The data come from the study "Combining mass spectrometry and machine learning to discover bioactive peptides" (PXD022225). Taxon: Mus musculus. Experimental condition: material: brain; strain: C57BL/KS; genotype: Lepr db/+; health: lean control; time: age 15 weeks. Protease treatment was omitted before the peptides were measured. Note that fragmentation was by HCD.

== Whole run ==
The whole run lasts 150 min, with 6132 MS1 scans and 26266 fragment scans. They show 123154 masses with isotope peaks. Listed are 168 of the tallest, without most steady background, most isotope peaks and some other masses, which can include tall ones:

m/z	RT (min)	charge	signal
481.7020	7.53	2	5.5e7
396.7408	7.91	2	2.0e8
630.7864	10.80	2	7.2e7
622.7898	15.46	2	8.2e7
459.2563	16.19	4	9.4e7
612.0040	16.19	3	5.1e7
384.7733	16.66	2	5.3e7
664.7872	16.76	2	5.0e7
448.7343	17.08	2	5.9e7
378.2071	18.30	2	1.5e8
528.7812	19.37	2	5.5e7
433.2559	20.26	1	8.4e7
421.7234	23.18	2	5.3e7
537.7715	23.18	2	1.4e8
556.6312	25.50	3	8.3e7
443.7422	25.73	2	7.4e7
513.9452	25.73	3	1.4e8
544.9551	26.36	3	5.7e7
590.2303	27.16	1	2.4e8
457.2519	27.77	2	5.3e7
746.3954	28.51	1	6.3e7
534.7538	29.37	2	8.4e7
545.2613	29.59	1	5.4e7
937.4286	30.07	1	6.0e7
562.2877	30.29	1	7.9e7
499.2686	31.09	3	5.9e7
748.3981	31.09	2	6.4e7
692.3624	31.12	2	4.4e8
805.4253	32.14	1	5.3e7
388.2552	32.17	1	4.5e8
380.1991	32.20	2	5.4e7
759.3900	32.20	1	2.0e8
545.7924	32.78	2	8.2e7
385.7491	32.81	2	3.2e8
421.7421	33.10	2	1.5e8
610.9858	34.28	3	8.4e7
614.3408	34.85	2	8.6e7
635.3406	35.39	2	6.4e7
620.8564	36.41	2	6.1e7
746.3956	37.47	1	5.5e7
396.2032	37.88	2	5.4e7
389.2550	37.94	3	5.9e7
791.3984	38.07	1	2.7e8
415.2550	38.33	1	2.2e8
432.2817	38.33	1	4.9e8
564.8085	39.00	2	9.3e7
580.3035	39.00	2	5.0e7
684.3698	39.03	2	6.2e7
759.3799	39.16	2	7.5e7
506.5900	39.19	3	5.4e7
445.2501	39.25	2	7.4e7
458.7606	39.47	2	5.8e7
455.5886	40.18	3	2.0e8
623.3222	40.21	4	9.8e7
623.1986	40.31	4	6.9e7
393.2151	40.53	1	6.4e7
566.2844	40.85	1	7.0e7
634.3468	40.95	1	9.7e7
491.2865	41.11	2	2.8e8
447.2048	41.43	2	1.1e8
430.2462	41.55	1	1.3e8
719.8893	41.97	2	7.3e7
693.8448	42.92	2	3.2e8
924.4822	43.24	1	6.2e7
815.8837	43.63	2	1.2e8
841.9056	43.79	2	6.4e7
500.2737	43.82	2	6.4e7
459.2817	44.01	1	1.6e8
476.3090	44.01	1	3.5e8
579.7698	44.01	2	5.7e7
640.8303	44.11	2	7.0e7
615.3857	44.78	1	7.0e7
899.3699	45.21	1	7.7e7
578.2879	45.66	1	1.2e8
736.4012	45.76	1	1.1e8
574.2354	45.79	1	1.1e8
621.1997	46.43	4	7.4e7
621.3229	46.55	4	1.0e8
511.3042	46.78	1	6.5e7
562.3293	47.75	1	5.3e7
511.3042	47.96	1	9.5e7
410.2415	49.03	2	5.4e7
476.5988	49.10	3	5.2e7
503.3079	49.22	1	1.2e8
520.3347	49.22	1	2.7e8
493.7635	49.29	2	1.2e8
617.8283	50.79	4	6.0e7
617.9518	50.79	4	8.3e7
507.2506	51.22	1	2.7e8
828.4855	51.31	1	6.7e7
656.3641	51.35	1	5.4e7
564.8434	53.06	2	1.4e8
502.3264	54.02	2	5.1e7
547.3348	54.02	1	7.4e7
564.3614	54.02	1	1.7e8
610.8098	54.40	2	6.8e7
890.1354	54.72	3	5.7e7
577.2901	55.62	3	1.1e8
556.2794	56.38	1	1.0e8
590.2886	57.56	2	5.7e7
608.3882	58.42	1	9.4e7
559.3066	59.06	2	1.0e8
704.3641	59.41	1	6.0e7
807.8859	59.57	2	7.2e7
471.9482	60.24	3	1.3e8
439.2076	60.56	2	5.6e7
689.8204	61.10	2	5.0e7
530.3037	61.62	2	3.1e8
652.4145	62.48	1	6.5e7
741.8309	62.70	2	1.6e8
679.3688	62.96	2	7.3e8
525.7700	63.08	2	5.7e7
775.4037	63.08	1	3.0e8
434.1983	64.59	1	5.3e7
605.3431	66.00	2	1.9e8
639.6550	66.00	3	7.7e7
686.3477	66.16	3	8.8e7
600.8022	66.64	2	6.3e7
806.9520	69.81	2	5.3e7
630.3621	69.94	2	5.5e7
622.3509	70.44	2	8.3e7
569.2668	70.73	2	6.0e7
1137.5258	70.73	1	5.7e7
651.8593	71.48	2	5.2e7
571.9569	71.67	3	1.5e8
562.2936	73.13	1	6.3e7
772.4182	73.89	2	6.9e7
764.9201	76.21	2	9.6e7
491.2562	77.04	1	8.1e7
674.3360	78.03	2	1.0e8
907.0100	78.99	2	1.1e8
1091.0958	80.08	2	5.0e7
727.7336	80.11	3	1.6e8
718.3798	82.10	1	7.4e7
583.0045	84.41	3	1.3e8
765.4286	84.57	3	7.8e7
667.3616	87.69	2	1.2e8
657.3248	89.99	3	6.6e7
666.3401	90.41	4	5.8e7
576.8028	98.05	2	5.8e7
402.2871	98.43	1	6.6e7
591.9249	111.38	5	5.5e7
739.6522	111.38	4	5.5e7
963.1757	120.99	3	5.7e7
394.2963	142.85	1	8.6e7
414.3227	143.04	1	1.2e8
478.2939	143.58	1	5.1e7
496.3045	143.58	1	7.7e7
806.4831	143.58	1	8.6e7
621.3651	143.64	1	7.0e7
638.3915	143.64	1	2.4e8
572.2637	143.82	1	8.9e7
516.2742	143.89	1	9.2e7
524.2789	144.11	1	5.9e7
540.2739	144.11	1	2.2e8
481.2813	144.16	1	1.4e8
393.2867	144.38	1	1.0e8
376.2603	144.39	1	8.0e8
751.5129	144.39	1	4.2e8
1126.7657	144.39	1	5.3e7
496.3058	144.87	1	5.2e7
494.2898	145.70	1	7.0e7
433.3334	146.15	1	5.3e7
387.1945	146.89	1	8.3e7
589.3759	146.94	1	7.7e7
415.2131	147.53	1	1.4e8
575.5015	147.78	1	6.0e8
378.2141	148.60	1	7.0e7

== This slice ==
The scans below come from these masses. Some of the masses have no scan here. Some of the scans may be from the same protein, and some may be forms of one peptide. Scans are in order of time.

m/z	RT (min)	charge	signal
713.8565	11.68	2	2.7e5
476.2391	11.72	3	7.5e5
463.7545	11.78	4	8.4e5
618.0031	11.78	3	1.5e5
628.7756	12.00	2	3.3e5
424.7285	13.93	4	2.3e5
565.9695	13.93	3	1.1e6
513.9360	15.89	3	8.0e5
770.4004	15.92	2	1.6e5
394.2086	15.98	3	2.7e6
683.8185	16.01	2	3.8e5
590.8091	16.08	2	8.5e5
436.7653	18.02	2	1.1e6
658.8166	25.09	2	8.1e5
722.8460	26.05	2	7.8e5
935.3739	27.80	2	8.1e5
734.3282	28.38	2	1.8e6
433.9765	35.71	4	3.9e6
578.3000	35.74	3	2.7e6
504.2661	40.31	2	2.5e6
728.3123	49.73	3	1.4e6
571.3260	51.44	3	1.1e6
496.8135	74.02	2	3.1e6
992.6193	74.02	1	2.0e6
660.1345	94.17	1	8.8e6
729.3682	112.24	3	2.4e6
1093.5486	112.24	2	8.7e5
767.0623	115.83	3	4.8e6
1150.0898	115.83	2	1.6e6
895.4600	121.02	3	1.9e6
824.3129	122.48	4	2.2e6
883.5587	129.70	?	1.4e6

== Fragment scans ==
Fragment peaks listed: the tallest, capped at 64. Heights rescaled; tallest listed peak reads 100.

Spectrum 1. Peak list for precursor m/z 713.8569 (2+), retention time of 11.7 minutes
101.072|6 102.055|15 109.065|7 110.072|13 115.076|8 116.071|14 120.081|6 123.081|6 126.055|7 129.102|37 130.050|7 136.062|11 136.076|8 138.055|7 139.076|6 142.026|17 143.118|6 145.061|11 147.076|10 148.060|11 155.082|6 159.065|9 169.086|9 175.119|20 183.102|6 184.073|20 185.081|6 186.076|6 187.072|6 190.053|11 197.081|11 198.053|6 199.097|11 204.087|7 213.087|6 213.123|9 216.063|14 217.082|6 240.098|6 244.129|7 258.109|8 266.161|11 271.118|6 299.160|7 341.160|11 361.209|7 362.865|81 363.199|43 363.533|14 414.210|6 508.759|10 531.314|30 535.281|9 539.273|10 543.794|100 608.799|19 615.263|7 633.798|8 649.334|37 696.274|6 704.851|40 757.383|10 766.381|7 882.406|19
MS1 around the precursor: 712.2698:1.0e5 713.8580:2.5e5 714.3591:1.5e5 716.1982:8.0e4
Assignments:
175.119 → y1 +R
757.383 → y6
649.334 → y10++
258.109 → b2 +EQ
414.210 → b3 +R
882.406 → b7
240.098 → b2-H2O
102.055 → a1
704.851 → precursor-H2O++
101.072 → imm(Q)
Possible identities: {"EQRQQPDEQLR": 0.98}

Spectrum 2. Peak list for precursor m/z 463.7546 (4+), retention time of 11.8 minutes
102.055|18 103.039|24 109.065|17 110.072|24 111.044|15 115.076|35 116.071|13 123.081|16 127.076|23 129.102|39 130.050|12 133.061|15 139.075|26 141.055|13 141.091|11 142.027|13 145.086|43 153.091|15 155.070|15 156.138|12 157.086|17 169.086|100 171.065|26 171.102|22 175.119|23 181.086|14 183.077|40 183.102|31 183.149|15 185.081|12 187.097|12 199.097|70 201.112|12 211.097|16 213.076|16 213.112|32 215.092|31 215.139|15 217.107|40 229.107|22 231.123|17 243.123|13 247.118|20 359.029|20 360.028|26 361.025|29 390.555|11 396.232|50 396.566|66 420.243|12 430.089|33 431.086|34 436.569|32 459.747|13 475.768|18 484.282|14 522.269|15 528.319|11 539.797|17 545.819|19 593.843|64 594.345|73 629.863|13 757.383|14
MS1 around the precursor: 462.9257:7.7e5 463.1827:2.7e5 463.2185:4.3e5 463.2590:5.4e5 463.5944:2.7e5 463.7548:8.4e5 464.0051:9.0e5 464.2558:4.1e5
Assignments:
175.119 → y1 +R
757.383 → y6
484.282 → b7++
436.569 → b10+++ +QPD
522.269 → b12+++ +EQ
475.768 → b7-NH3++
539.797 → b8-NH3++
102.055 → imm(E)
Possible identities: {"RRLEQRQQPDEQLR": 0.90}

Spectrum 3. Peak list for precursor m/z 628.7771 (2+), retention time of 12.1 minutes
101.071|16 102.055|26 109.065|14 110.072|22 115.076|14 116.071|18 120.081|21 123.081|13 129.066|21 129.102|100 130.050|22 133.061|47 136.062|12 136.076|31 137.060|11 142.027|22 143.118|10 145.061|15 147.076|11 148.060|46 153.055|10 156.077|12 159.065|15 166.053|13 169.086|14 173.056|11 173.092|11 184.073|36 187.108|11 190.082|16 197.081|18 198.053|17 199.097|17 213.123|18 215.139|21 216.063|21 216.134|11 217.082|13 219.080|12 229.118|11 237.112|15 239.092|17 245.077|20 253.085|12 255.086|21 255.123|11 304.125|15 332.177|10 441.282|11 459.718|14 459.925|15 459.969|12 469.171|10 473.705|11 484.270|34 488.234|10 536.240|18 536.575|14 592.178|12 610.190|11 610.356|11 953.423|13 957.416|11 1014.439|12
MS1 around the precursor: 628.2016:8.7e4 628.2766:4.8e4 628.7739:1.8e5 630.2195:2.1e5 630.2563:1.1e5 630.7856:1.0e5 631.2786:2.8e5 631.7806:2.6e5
Assignments:
133.061 → y1 +N
190.082 → y2 +G
304.125 → y4 +GG
957.416 → y10
1014.439 → y11 +G
129.066 → b2 +AG
953.423 → b11
173.056 → y2-NH3
101.071 → a2
136.076 → imm(Y)
Possible identities: {"AGGGGGGGRYYGGGN": 0.99}

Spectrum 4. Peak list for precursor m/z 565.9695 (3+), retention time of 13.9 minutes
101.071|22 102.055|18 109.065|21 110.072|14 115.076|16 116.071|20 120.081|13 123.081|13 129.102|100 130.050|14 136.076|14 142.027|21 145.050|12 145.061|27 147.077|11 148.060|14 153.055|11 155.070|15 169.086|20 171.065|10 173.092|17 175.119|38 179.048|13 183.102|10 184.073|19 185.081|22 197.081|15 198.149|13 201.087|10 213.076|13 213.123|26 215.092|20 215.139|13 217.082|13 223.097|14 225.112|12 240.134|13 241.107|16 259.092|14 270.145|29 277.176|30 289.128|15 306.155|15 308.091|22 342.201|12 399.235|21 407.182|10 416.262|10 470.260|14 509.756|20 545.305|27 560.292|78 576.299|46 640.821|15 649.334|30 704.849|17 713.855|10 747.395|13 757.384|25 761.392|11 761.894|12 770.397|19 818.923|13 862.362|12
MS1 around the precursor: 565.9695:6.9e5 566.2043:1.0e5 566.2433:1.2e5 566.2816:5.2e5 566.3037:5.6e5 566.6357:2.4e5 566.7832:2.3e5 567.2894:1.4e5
Relative to scan 1, the neutral mass is about 269.19 Da heavier. Recurring here: scan 1's y1, y6 and y10++.
Assignments:
175.119 → y1 +R
416.262 → y3 +QL
545.305 → y4 +E
757.384 → y6 +PD
649.334 → y10++
713.855 → y11++ +E
770.397 → y12++ +L
399.235 → b3 +RLE
342.201 → b5++ +QR
470.260 → b7++ +QQ
576.299 → b9++ +PD
640.821 → b10++ +E
704.849 → b11++ +Q
761.392 → b12++ +L
560.292 → precursor-NH3+++
101.071 → imm(Q)
102.055 → imm(E)
761.894 → b12++ isotope
Possible identities: {"RLEQRQQPDEQLR": 0.99}

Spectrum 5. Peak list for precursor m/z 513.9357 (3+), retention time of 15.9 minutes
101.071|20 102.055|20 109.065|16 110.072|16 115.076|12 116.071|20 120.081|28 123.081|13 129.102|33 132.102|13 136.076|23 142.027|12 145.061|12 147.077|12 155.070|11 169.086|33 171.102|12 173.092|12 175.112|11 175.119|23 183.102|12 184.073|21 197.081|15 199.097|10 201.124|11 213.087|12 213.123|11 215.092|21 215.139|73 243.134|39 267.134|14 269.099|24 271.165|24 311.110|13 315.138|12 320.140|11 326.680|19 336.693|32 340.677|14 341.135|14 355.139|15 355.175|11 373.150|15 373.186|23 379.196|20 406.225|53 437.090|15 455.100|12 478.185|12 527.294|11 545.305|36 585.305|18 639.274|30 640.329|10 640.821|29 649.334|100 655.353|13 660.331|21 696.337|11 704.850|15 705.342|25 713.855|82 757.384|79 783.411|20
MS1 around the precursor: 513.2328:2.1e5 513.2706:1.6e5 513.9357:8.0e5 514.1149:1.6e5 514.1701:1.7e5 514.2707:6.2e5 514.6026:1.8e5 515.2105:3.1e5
Compared with scan 1, this peptide measures about 113.09 Da heavier. Recurring here: that scan's y1, y6 and y10++. Moved by the same mass: scan 1's b3 to 527.294 (b4 here).
Assignments:
175.119 → y1 +R
545.305 → y4 +EQL
660.331 → y5 +D
757.384 → y6 +P
379.196 → y6++
585.305 → y9++ +RQQ
649.334 → y10++ +Q
713.855 → y11++ +E
243.134 → b2 +LE
527.294 → b4 +QR
655.353 → b5 +Q
783.411 → b6 +Q
640.329 → y10-H2O++
640.821 → y10-NH3++
704.850 → y11-H2O++
705.342 → y11-NH3++
215.139 → a2
213.087 → internal-PD
101.071 → imm(Q)
102.055 → imm(E)
Possible identities: {"LEQRQQPDEQLR": 0.99}

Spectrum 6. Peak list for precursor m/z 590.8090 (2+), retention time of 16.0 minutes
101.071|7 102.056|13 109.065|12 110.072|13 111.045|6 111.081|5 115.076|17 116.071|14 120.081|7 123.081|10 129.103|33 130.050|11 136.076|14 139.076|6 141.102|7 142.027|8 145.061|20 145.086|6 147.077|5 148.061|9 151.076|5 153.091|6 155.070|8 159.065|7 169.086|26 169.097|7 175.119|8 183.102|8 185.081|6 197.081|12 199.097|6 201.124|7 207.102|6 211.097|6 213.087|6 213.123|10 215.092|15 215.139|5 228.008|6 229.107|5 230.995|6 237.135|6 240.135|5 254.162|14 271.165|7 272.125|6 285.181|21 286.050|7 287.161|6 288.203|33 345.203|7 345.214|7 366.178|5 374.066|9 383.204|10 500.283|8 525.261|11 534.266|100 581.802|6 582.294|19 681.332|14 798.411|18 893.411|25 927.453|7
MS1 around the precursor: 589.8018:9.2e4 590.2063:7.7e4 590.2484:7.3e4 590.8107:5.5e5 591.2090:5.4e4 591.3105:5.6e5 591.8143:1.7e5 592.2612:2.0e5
Assignments:
288.203 → y2 +RL
500.283 → y4 +PD
798.411 → y7 +PSN
927.453 → y8 +E
254.162 → b2 +PR
383.204 → b3 +E
681.332 → b6 +PSN
893.411 → b8 +PD
525.261 → b9++ +R
237.135 → b2-NH3
366.178 → b3-NH3
581.802 → precursor-H2O++
582.294 → precursor-NH3++
102.056 → imm(E)
Possible identities: {"PREPSNPDRL": 0.99}

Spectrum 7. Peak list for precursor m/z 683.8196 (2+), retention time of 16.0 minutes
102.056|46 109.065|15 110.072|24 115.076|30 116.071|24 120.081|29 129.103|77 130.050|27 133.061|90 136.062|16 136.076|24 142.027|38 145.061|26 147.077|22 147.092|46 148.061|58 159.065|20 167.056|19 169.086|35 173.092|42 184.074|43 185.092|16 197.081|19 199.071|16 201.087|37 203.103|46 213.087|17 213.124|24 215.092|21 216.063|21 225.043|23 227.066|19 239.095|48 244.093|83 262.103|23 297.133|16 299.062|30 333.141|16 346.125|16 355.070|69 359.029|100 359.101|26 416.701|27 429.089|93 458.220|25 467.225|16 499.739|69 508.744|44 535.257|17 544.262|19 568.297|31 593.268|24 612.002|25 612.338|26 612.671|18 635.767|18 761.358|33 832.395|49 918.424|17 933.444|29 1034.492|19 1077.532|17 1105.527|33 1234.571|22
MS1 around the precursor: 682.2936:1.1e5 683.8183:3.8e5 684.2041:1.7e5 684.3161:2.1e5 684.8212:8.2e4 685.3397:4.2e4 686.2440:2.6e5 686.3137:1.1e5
Assignments:
133.061 → y1 +N
262.103 → y2 +E
333.141 → y3 +A
593.268 → b5
761.358 → b7 +PA
832.395 → b8 +A
416.701 → b8++
933.444 → b9 +T
467.225 → b9++
1034.492 → b10 +T
1105.527 → b11 +A
1234.571 → b12 +E
244.093 → y2-H2O
458.220 → b9-H2O++
508.744 → b10-H2O++
544.262 → b11-H2O++
1077.532 → a11
102.056 → imm(E)
136.076 → imm(Y)
Possible identities: {"GREYSPAATTAEN": 0.99}

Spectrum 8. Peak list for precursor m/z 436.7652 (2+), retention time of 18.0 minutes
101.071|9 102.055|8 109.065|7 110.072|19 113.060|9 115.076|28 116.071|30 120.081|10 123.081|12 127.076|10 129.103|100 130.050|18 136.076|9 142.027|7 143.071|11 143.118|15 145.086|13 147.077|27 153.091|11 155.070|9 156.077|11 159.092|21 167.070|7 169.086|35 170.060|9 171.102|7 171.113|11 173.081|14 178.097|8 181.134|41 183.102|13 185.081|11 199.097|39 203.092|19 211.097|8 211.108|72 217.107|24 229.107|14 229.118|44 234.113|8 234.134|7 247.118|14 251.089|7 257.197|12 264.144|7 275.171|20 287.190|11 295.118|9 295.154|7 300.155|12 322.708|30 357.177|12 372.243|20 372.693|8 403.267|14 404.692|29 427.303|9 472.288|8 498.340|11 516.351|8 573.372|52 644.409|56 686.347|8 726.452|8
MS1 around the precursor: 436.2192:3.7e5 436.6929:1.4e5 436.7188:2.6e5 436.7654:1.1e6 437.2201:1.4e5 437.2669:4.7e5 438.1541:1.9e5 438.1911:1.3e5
Assignments:
147.077 → y1 +Q
275.171 → y2 +K
403.267 → y3 +K
516.351 → y4 +L
573.372 → y5 +G
287.190 → y5++
644.409 → y6 +A
322.708 → y6++
372.243 → y7++ +V
130.050 → b1 +[Acetyl]-S
229.118 → b2 +V
300.155 → b3 +A
357.177 → b4 +G
726.452 → b7 +LKK
498.340 → y4-H2O
211.108 → b2-H2O
102.055 → a1
427.303 → internal-GLKK
101.071 → imm(Q)
Possible identities: {"[Acetyl]-SVAGLKKQ": 0.99}

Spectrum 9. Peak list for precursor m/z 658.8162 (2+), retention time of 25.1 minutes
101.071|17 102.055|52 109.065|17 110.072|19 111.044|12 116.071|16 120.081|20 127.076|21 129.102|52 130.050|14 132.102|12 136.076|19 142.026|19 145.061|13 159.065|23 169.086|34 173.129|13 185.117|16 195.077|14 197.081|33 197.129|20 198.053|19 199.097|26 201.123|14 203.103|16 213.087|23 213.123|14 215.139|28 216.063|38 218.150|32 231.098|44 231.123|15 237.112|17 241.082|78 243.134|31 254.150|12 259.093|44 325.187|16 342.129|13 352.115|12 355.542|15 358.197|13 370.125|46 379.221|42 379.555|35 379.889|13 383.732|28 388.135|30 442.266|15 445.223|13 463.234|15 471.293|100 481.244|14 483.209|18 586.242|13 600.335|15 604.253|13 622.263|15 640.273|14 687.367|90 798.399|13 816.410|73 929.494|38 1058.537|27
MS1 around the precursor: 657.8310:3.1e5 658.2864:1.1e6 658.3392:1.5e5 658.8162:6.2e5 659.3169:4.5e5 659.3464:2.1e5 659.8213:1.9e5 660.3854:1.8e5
Assignments:
218.150 → y2 +AK
471.293 → y5 +PGV
600.335 → y6 +E
687.367 → y7 +S
816.410 → y8 +E
929.494 → y9 +L
1058.537 → y10 +E
259.093 → b2 +EE
388.135 → b3 +E
129.102 → y1-H2O
201.123 → y2-NH3
798.399 → y8-H2O
241.082 → b2-H2O
370.125 → b3-H2O
483.209 → b4-H2O
102.055 → a1
231.098 → a2
215.139 → internal-EL-CO
243.134 → internal-EL
254.150 → internal-PGV
325.187 → internal-PGVA
Possible identities: {"EEELESEPGVAK": 0.99}

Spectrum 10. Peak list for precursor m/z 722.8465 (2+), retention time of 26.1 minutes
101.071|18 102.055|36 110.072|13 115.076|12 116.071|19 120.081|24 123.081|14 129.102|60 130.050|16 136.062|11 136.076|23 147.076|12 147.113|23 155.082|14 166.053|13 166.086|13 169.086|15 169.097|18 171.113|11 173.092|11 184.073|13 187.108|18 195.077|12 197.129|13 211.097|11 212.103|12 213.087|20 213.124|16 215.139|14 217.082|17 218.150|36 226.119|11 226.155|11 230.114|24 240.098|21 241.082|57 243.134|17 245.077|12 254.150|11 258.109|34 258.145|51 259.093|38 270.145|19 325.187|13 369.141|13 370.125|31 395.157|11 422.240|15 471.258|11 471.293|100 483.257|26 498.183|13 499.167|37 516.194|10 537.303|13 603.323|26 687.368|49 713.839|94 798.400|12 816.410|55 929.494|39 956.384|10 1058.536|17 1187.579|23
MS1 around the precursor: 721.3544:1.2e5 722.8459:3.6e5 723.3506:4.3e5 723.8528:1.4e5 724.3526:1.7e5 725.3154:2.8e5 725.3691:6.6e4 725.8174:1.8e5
Relative to scan 9, this peptide measures about 128.06 Da heavier. The peaks in common include scan 9's y2, y5, y7, y8, y9 and y10. Moved by the same mass: that scan's b3 to 516.194 (b4 here).
Assignments:
147.113 → y1 +K
218.150 → y2 +A
471.293 → y5 +PGV
687.368 → y7 +SE
816.410 → y8 +E
929.494 → y9 +L
1058.536 → y10 +E
1187.579 → y11 +E
258.109 → b2 +QE
516.194 → b4 +EE
129.102 → y1-H2O
798.400 → y8-H2O
240.098 → b2-H2O
241.082 → b2-NH3
369.141 → b3-H2O
370.125 → b3-NH3
498.183 → b4-H2O
499.167 → b4-NH3
956.384 → b8-H2O
101.071 → a1
230.114 → a2
713.839 → precursor-H2O++
155.082 → internal-PG
171.113 → internal-VA
215.139 → internal-EL-CO
217.082 → internal-ES
243.134 → internal-EL
254.150 → internal-PGV
259.093 → internal-EE
325.187 → internal-PGVA
102.055 → imm(E)
Possible identities: {"QEEELESEPGVAK": 0.99}

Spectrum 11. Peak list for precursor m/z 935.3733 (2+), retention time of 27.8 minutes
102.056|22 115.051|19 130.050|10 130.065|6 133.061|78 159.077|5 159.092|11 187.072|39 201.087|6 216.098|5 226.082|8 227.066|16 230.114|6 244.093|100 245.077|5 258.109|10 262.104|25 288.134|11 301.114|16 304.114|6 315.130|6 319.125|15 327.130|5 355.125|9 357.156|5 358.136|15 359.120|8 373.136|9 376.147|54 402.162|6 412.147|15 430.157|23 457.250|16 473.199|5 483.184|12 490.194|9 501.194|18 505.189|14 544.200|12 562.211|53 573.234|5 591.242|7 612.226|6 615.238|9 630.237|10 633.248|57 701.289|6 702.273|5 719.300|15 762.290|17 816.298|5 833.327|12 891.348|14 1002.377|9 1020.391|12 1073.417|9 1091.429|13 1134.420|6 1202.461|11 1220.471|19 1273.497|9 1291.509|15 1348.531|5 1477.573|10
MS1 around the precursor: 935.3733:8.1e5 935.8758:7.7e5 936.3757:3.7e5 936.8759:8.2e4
Assignments:
262.104 → y3 +GGE
319.125 → y4 +G
376.147 → y5 +G
719.300 → y10
244.093 → b2 +EN
315.130 → b3 +A
615.238 → b6 +GDQ
130.050 → y1-H2O
187.072 → y2-H2O
301.114 → y4-H2O
358.136 → y5-H2O
701.289 → y10-H2O
226.082 → b2-H2O
227.066 → b2-NH3
355.125 → b4-NH3
1134.420 → b14-NH3
1220.471 → b15-H2O
1348.531 → b17-H2O
1477.573 → b19-NH3
102.056 → a1
216.098 → a2
115.051 → internal-GG
Possible identities: {"ENAGDQHGGGGGGGSGAAGGGGGE": 0.85, "none of these": 0.15}

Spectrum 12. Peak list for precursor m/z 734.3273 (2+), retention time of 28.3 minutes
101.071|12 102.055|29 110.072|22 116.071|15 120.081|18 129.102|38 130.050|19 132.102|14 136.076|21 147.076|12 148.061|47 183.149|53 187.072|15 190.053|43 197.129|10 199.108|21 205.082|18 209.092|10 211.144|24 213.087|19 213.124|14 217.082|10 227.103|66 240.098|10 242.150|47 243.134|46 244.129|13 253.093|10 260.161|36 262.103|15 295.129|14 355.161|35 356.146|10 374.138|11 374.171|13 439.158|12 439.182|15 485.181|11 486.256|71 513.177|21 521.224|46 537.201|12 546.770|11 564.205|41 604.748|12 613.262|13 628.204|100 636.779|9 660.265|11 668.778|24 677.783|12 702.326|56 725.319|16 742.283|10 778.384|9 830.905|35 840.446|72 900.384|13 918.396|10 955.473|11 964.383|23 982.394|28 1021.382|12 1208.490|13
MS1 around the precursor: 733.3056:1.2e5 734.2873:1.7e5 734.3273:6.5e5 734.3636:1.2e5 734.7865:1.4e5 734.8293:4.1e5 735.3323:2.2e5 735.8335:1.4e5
Assignments:
132.102 → y1 +L
260.161 → y2 +Q
486.256 → y4 +PE
840.446 → y7 +PKE
955.473 → y8 +D
546.770 → y9++ +H
190.053 → b1 +[Acetyl]-M[Oxidation]
513.177 → b4 +EGH
628.204 → b5 +D
982.394 → b8 +PKE
1208.490 → b10 +PE
604.748 → b10++
668.778 → b11++ +Q
242.150 → y2-H2O
243.134 → y2-NH3
564.205 → b5-CH4SO
918.396 → b8-CH4SO
964.383 → b8-H2O
660.265 → b11-NH3++
485.181 → a4
702.326 → precursor-CH4SO++
725.319 → precursor-H2O++
355.161 → internal-PEQ
356.146 → internal-EPE
439.158 → internal-EGHD
101.071 → imm(Q)
102.055 → imm(E)
110.072 → imm(H)
Possible identities: {"[Acetyl]-M[Oxidation]EGHDPKEPEQL": 0.99}

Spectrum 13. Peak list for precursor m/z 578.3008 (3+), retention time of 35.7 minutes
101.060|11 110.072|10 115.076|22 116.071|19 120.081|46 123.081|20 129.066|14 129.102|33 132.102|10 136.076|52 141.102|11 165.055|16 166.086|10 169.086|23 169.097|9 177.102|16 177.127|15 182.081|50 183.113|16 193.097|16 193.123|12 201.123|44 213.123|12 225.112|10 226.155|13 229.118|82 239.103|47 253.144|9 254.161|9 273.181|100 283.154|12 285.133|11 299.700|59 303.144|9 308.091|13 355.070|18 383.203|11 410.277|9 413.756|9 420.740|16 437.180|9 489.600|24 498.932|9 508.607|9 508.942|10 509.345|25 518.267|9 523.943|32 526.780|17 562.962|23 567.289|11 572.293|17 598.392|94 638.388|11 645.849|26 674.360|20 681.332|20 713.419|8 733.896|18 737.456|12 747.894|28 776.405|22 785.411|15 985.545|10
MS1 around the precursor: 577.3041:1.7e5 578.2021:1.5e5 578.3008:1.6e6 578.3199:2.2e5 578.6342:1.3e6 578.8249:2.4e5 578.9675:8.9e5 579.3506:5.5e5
Compared with scan 6, this peptide measures about 552.28 Da heavier. Shared peaks include that scan's b2, b3 and b6.
Assignments:
182.081 → y1 +Y
239.103 → y2 +G
420.740 → y7++
526.780 → y9++ +PD
254.161 → b2 +PR
383.203 → b3 +E
567.289 → b5 +PS
681.332 → b6 +N
645.849 → b11++
674.360 → b12++ +G
747.894 → b13++ +F
776.405 → b14++ +G
518.267 → y9-NH3++
572.293 → precursor-H2O+++
120.081 → imm(F)
136.076 → imm(Y)
Possible identities: {"PREPSNPDRLKGFGY": 0.99}

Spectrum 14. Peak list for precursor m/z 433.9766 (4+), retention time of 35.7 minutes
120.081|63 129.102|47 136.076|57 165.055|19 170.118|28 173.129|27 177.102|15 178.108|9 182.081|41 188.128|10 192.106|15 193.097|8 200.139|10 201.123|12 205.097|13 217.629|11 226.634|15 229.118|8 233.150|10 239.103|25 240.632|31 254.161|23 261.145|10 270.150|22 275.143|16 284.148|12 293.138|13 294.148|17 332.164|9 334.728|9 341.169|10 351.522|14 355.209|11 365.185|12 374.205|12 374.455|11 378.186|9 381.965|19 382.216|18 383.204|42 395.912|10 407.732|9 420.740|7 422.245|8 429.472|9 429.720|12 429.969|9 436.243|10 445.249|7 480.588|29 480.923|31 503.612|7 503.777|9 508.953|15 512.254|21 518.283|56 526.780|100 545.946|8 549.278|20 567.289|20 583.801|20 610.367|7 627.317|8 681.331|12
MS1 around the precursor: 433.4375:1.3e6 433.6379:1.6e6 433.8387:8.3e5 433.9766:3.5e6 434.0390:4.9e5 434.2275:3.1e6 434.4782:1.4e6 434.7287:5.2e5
The same neutral mass as scan 13, at another charge and at about the same time. Shared peaks include that scan's b2, b3, b5, b6, y1, y2, y7++ and y9++.
Assignments:
182.081 → y1 +Y
239.103 → y2 +G
420.740 → y7++
526.780 → y9++ +PD
351.522 → y9+++
583.801 → y10++ +N
627.317 → y11++ +S
545.946 → y14+++ +REP
254.161 → b2 +PR
383.204 → b3 +E
192.106 → b3++
240.632 → b4++ +P
567.289 → b5 +S
284.148 → b5++
681.331 → b6 +N
341.169 → b6++
549.278 → b5-H2O
275.143 → b5-H2O++
332.164 → b6-H2O++
355.209 → a3
429.472 → precursor-H2O++++
429.720 → precursor-NH3++++
177.102 → internal-GF-CO
205.097 → internal-GF
610.367 → internal-PDRLK
120.081 → imm(F)
136.076 → imm(Y)
429.969 → precursor-NH3++++ isotope
Possible identities: {"PREPSNPDRLKGFGY": 0.99}

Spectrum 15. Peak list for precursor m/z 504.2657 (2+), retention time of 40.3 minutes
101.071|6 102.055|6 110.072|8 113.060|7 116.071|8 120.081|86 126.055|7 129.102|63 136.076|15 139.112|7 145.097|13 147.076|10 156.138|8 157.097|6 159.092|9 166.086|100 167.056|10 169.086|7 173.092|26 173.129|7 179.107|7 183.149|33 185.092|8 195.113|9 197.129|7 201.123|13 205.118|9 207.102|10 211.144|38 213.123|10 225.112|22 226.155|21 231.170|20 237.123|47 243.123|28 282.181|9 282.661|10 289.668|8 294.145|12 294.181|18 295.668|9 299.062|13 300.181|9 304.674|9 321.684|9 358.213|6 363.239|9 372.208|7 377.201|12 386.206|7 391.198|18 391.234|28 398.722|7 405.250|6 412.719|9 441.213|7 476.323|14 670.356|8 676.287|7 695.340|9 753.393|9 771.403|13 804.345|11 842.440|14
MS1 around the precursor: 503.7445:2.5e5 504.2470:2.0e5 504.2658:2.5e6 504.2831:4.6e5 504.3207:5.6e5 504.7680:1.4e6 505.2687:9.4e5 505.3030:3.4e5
Assignments:
166.086 → y1 +F
237.123 → y2 +A
695.340 → y6
226.155 → b2 +PK
670.356 → b6
771.403 → b7 +T
386.206 → b7++
842.440 → b8 +A
753.393 → b7-H2O
377.201 → b7-H2O++
412.719 → b8-H2O++
120.081 → imm(F)
136.076 → imm(Y)
Possible identities: {"PKSPPYTAF": 0.99}

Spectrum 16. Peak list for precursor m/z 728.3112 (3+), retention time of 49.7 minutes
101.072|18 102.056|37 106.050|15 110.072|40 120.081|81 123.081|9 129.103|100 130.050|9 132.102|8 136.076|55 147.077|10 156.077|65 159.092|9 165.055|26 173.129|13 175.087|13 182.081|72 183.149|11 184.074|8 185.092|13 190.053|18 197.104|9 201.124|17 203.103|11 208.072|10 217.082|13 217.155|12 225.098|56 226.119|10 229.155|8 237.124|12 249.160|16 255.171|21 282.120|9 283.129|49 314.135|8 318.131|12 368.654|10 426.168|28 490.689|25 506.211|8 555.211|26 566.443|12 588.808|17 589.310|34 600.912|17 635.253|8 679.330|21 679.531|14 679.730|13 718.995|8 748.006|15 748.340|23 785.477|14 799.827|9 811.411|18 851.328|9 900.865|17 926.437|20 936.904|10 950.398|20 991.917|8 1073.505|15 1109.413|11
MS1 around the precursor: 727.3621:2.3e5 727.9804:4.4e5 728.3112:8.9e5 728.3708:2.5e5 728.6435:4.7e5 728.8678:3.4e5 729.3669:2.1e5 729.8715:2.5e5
Assignments: no assignments
Possible identities: unknown

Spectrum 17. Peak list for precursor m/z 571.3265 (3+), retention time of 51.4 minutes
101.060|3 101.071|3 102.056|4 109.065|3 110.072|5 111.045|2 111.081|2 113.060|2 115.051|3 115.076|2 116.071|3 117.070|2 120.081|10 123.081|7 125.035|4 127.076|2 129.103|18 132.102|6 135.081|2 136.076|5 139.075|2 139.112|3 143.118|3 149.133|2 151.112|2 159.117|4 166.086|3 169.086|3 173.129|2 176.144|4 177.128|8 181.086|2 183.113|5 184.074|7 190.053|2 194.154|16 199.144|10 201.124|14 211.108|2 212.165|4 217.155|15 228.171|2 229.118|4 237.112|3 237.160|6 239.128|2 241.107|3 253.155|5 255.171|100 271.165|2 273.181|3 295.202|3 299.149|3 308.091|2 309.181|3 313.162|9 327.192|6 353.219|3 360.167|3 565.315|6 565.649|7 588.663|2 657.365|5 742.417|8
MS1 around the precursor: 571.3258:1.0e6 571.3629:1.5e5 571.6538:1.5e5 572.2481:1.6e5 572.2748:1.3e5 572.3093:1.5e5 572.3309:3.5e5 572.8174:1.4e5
Assignments:
166.086 → y1 +F
360.167 → y3 +HG
657.365 → y11++
742.417 → y13++ +GI
229.118 → b2 +EV
211.108 → b2-H2O
102.056 → a1
201.124 → a2
565.315 → precursor-H2O+++
101.071 → imm(Q)
110.072 → imm(H)
120.081 → imm(F)
565.649 → precursor-H2O+++ isotope
Possible identities: {"EVGIVKEEQLKVHGF": 0.75, "none of these": 0.25}

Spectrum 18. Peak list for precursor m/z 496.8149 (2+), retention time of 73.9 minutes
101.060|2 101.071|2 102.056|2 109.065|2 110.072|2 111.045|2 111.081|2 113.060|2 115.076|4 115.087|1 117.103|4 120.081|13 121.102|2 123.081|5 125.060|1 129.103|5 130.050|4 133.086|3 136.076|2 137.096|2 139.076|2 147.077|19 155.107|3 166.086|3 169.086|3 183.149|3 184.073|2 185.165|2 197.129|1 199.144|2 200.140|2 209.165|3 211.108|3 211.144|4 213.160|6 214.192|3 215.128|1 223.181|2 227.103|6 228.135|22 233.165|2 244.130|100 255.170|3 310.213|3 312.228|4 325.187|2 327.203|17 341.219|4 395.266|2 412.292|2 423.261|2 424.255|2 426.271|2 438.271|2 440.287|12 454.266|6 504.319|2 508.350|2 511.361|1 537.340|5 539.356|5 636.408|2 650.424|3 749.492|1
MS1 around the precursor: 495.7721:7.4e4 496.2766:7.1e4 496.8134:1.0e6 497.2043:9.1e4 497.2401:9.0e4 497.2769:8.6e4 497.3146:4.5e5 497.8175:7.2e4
Assignments:
147.077 → y1 +Q
244.130 → y2 +P
454.266 → y4 +PL
228.135 → b2 +VQ
327.203 → b3 +V
440.287 → b4 +L
539.356 → b5 +V
636.408 → b6 +P
749.492 → b7 +L
130.050 → y1-NH3
227.103 → y2-NH3
211.108 → b2-NH3
423.261 → b4-NH3
200.140 → a2
412.292 → a4
511.361 → a5
183.149 → internal-PL-CO
185.165 → internal-VL-CO
197.129 → internal-VP
211.144 → internal-PL
213.160 → internal-VL
310.213 → internal-LVP
312.228 → internal-VLV
341.219 → internal-QVL
101.071 → imm(Q)
Possible identities: {"VQVLVPLPQ": 0.99}

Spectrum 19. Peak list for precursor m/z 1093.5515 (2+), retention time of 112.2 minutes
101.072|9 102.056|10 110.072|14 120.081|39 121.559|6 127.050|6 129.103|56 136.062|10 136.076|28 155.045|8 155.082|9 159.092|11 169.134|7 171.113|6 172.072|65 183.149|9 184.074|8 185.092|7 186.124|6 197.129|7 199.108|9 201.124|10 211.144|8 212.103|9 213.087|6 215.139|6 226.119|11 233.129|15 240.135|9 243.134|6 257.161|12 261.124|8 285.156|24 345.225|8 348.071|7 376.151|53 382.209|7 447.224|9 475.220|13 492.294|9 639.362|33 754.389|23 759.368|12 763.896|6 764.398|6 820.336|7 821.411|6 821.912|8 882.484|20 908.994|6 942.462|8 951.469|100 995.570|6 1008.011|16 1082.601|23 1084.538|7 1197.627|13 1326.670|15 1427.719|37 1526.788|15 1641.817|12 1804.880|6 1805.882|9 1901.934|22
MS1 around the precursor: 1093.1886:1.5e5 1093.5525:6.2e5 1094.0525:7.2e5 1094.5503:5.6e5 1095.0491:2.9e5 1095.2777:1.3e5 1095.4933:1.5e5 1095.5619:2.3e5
Assignments:
345.225 → y3 +RGL
492.294 → y4 +F
639.362 → y5 +F
754.389 → y6 +D
882.484 → y7 +K
995.570 → y8 +I
1082.601 → y9 +S
1197.627 → y10 +D
1326.670 → y11 +E
1427.719 → y12 +T
1526.788 → y13 +V
763.896 → y13++
1641.817 → y14 +D
821.411 → y14++
1804.880 → y15 +Y
1901.934 → y16 +P
951.469 → y16++
1008.011 → y17++ +L
172.072 → b2 +GN
285.156 → b3 +L
382.209 → b4 +P
759.368 → b7 +YDV
171.113 → y2-H2O
942.462 → y16-H2O++
155.045 → b2-NH3
257.161 → a3
1084.538 → precursor-H2O++
183.149 → internal-LP-CO
201.124 → internal-VT
211.144 → internal-LP
233.129 → internal-PY-CO
261.124 → internal-PY
376.151 → internal-PYD
475.220 → internal-PYDV
102.056 → imm(E)
120.081 → imm(F)
136.076 → imm(Y)
764.398 → y13++ isotope
821.912 → y14++ isotope
1805.882 → y15 isotope
Possible identities: {"GNLPYDVTEDSIKDFFRGL": 0.99}

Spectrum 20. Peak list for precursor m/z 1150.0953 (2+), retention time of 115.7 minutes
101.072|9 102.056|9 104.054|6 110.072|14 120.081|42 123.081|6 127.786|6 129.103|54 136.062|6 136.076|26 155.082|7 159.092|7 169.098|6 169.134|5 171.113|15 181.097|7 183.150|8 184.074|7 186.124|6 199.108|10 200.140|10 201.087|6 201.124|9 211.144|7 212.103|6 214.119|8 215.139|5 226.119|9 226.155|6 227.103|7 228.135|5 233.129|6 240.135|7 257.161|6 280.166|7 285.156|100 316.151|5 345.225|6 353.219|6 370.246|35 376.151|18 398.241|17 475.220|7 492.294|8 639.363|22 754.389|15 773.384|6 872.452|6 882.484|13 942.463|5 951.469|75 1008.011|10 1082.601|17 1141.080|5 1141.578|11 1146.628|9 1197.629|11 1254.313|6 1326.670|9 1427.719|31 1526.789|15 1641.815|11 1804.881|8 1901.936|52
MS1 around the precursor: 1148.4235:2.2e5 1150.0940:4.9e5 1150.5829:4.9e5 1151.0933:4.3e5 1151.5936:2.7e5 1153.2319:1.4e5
Relative to scan 19, the neutral mass is about 113.09 Da heavier. Recurring here: that scan's y11, y12, y13, y14, y15, y16, y16++ and y17++. Shifted by that mass: that scan's b2 to 285.156 (b3 here), b3 to 398.241 (b4 here), b7 to 872.452 (b8 here).
Assignments:
345.225 → y3 +RGL
492.294 → y4 +F
639.363 → y5 +F
754.389 → y6 +D
882.484 → y7 +K
1082.601 → y9 +SI
1197.629 → y10 +D
1326.670 → y11 +E
1427.719 → y12 +T
1526.789 → y13 +V
1641.815 → y14 +D
1804.881 → y15 +Y
1901.936 → y16 +P
951.469 → y16++
1008.011 → y17++ +L
171.113 → b2 +LG
285.156 → b3 +N
398.241 → b4 +L
773.384 → b7 +PYD
872.452 → b8 +V
942.463 → y16-H2O++
257.161 → a3
370.246 → a4
1141.080 → precursor-H2O++
1141.578 → precursor-NH3++
183.150 → internal-LP-CO
200.140 → internal-NL-CO
201.124 → internal-VT
211.144 → internal-LP
228.135 → internal-NL
316.151 → internal-DVT
376.151 → internal-PYD
475.220 → internal-PYDV
102.056 → imm(E)
120.081 → imm(F)
136.076 → imm(Y)
Possible identities: {"LGNLPYDVTEDSIKDFFRGL": 0.90}

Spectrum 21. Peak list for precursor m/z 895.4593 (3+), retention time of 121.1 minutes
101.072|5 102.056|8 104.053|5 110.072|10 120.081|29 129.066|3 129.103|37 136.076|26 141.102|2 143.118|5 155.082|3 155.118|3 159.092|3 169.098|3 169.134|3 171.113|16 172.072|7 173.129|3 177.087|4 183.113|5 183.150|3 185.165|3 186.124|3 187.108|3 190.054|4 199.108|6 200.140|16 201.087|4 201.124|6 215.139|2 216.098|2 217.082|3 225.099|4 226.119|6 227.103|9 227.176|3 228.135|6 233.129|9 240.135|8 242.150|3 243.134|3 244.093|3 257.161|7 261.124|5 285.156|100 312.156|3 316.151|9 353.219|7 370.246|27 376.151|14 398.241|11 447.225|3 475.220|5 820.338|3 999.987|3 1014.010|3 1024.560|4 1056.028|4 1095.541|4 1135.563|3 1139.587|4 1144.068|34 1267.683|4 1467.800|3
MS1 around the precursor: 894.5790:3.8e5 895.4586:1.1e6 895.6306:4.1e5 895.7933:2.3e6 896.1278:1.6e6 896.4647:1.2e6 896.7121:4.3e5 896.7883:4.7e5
Compared with scan 20, the neutral mass is about 385.18 Da heavier. Recurring here: scan 20's b2, b3 and b4. Shifted by that mass, divided by the ion's charge: that scan's y5 to 1024.560 (y9 here), y6 to 1139.587 (y10 here), y7 to 1267.683 (y11 here), y9 to 1467.800 (y13 here), y16++ to 1144.068 (y20++ here).
Assignments:
177.087 → y2 +SA
1024.560 → y9
1139.587 → y10 +D
1267.683 → y11 +K
1467.800 → y13 +SI
1014.010 → y18++
1095.541 → y19++ +Y
1144.068 → y20++ +P
171.113 → b2 +LG
285.156 → b3 +N
398.241 → b4 +L
1056.028 → b18++
1135.563 → y20-NH3++
143.118 → a2
257.161 → a3
370.246 → a4
172.072 → internal-GN
173.129 → internal-VT-CO
183.113 → internal-VT-H2O
200.140 → internal-NL-CO
201.124 → internal-VT
228.135 → internal-NL
233.129 → internal-PY-CO
261.124 → internal-PY
316.151 → internal-DVT
376.151 → internal-PYD
475.220 → internal-PYDV
102.056 → imm(E)
120.081 → imm(F)
136.076 → imm(Y)
Possible identities: {"LGNLPYDVTEDSIKDFFRGLNISA": 0.90}

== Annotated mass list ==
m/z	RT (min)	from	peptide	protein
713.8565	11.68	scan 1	EQRQQPDEQLR	Hnrnpl
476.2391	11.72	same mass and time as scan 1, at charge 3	EQRQQPDEQLR	Hnrnpl
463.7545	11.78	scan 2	RRLEQRQQPDEQLR	Hnrnpl
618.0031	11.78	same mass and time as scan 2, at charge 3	RRLEQRQQPDEQLR	Hnrnpl
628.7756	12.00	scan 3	AGGGGGGGRYYGGGN	Hnrnpl
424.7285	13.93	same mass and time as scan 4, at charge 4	RLEQRQQPDEQLR	Hnrnpl
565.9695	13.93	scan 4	RLEQRQQPDEQLR	Hnrnpl
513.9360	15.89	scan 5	LEQRQQPDEQLR	Hnrnpl
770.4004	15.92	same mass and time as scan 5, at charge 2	LEQRQQPDEQLR	Hnrnpl
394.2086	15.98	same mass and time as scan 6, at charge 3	PREPSNPDRL	Eif4b
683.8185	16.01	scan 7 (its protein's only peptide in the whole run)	GREYSPAATTAEN	Atp1a2 (rests on one peptide)
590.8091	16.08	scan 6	PREPSNPDRL	Eif4b
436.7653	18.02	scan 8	[Acetyl]-SVAGLKKQ	Sh3gl1 (or a close relative)
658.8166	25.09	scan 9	EEELESEPGVAK	Mtres1
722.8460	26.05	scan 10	QEEELESEPGVAK	Mtres1
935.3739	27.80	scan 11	ENAGDQHGGGGGGGSGAAGGGGGE	Hnrnpl
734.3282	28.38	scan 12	[Acetyl]-M[Oxidation]EGHDPKEPEQL	Heterogeneous nuclear ribonucleoprotein A3 (B2RXM2)
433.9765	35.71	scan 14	PREPSNPDRLKGFGY	Eif4b
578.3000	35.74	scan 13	PREPSNPDRLKGFGY	Eif4b
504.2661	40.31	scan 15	PKSPPYTAF	Eif4b
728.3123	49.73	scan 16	unassigned	-
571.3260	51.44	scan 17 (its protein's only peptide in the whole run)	EVGIVKEEQLKVHGF (uncertain)	Eif1b, if the peptide is right (rests on one peptide)
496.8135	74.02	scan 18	VQVLVPLPQ	Sh3gl1
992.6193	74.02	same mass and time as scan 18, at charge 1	VQVLVPLPQ	Sh3gl1
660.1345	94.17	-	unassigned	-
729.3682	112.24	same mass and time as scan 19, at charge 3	GNLPYDVTEDSIKDFFRGL	Eif4b
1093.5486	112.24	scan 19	GNLPYDVTEDSIKDFFRGL	Eif4b
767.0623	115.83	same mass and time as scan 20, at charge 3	LGNLPYDVTEDSIKDFFRGL	Eif4b
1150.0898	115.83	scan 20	LGNLPYDVTEDSIKDFFRGL	Eif4b
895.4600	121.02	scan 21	LGNLPYDVTEDSIKDFFRGLNISA	Eif4b
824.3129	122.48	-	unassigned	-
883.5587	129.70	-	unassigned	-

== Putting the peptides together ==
- Scans 1, 2, 3, 4, 5 and 11: 6 peptides of Heterogeneous nuclear ribonucleoprotein L (Hnrnpl, Q8R081). These scans cover residues 14-27, 38-52 and 64-87 of its 586 residues.
- Scans 6, 13, 14, 15, 19, 20 and 21: 6 peptides of Eukaryotic translation initiation factor 4B (Eif4b, Q8BGD9). These scans cover residues 91-123 and 127-141 of its 611 residues.
- Scans 8 and 18: 2 peptides of Endophilin-A2 (Sh3gl1, Q62419). These scans cover residues 2-9 and 360-368 of its 368 residues. 1 of the peptides could also come from a close relative.
- Scans 9 and 10: 2 peptides of Mitochondrial transcription rescue factor 1 (Mtres1, Q9CQF4). These scans cover residues 118-130 of its 240 residues.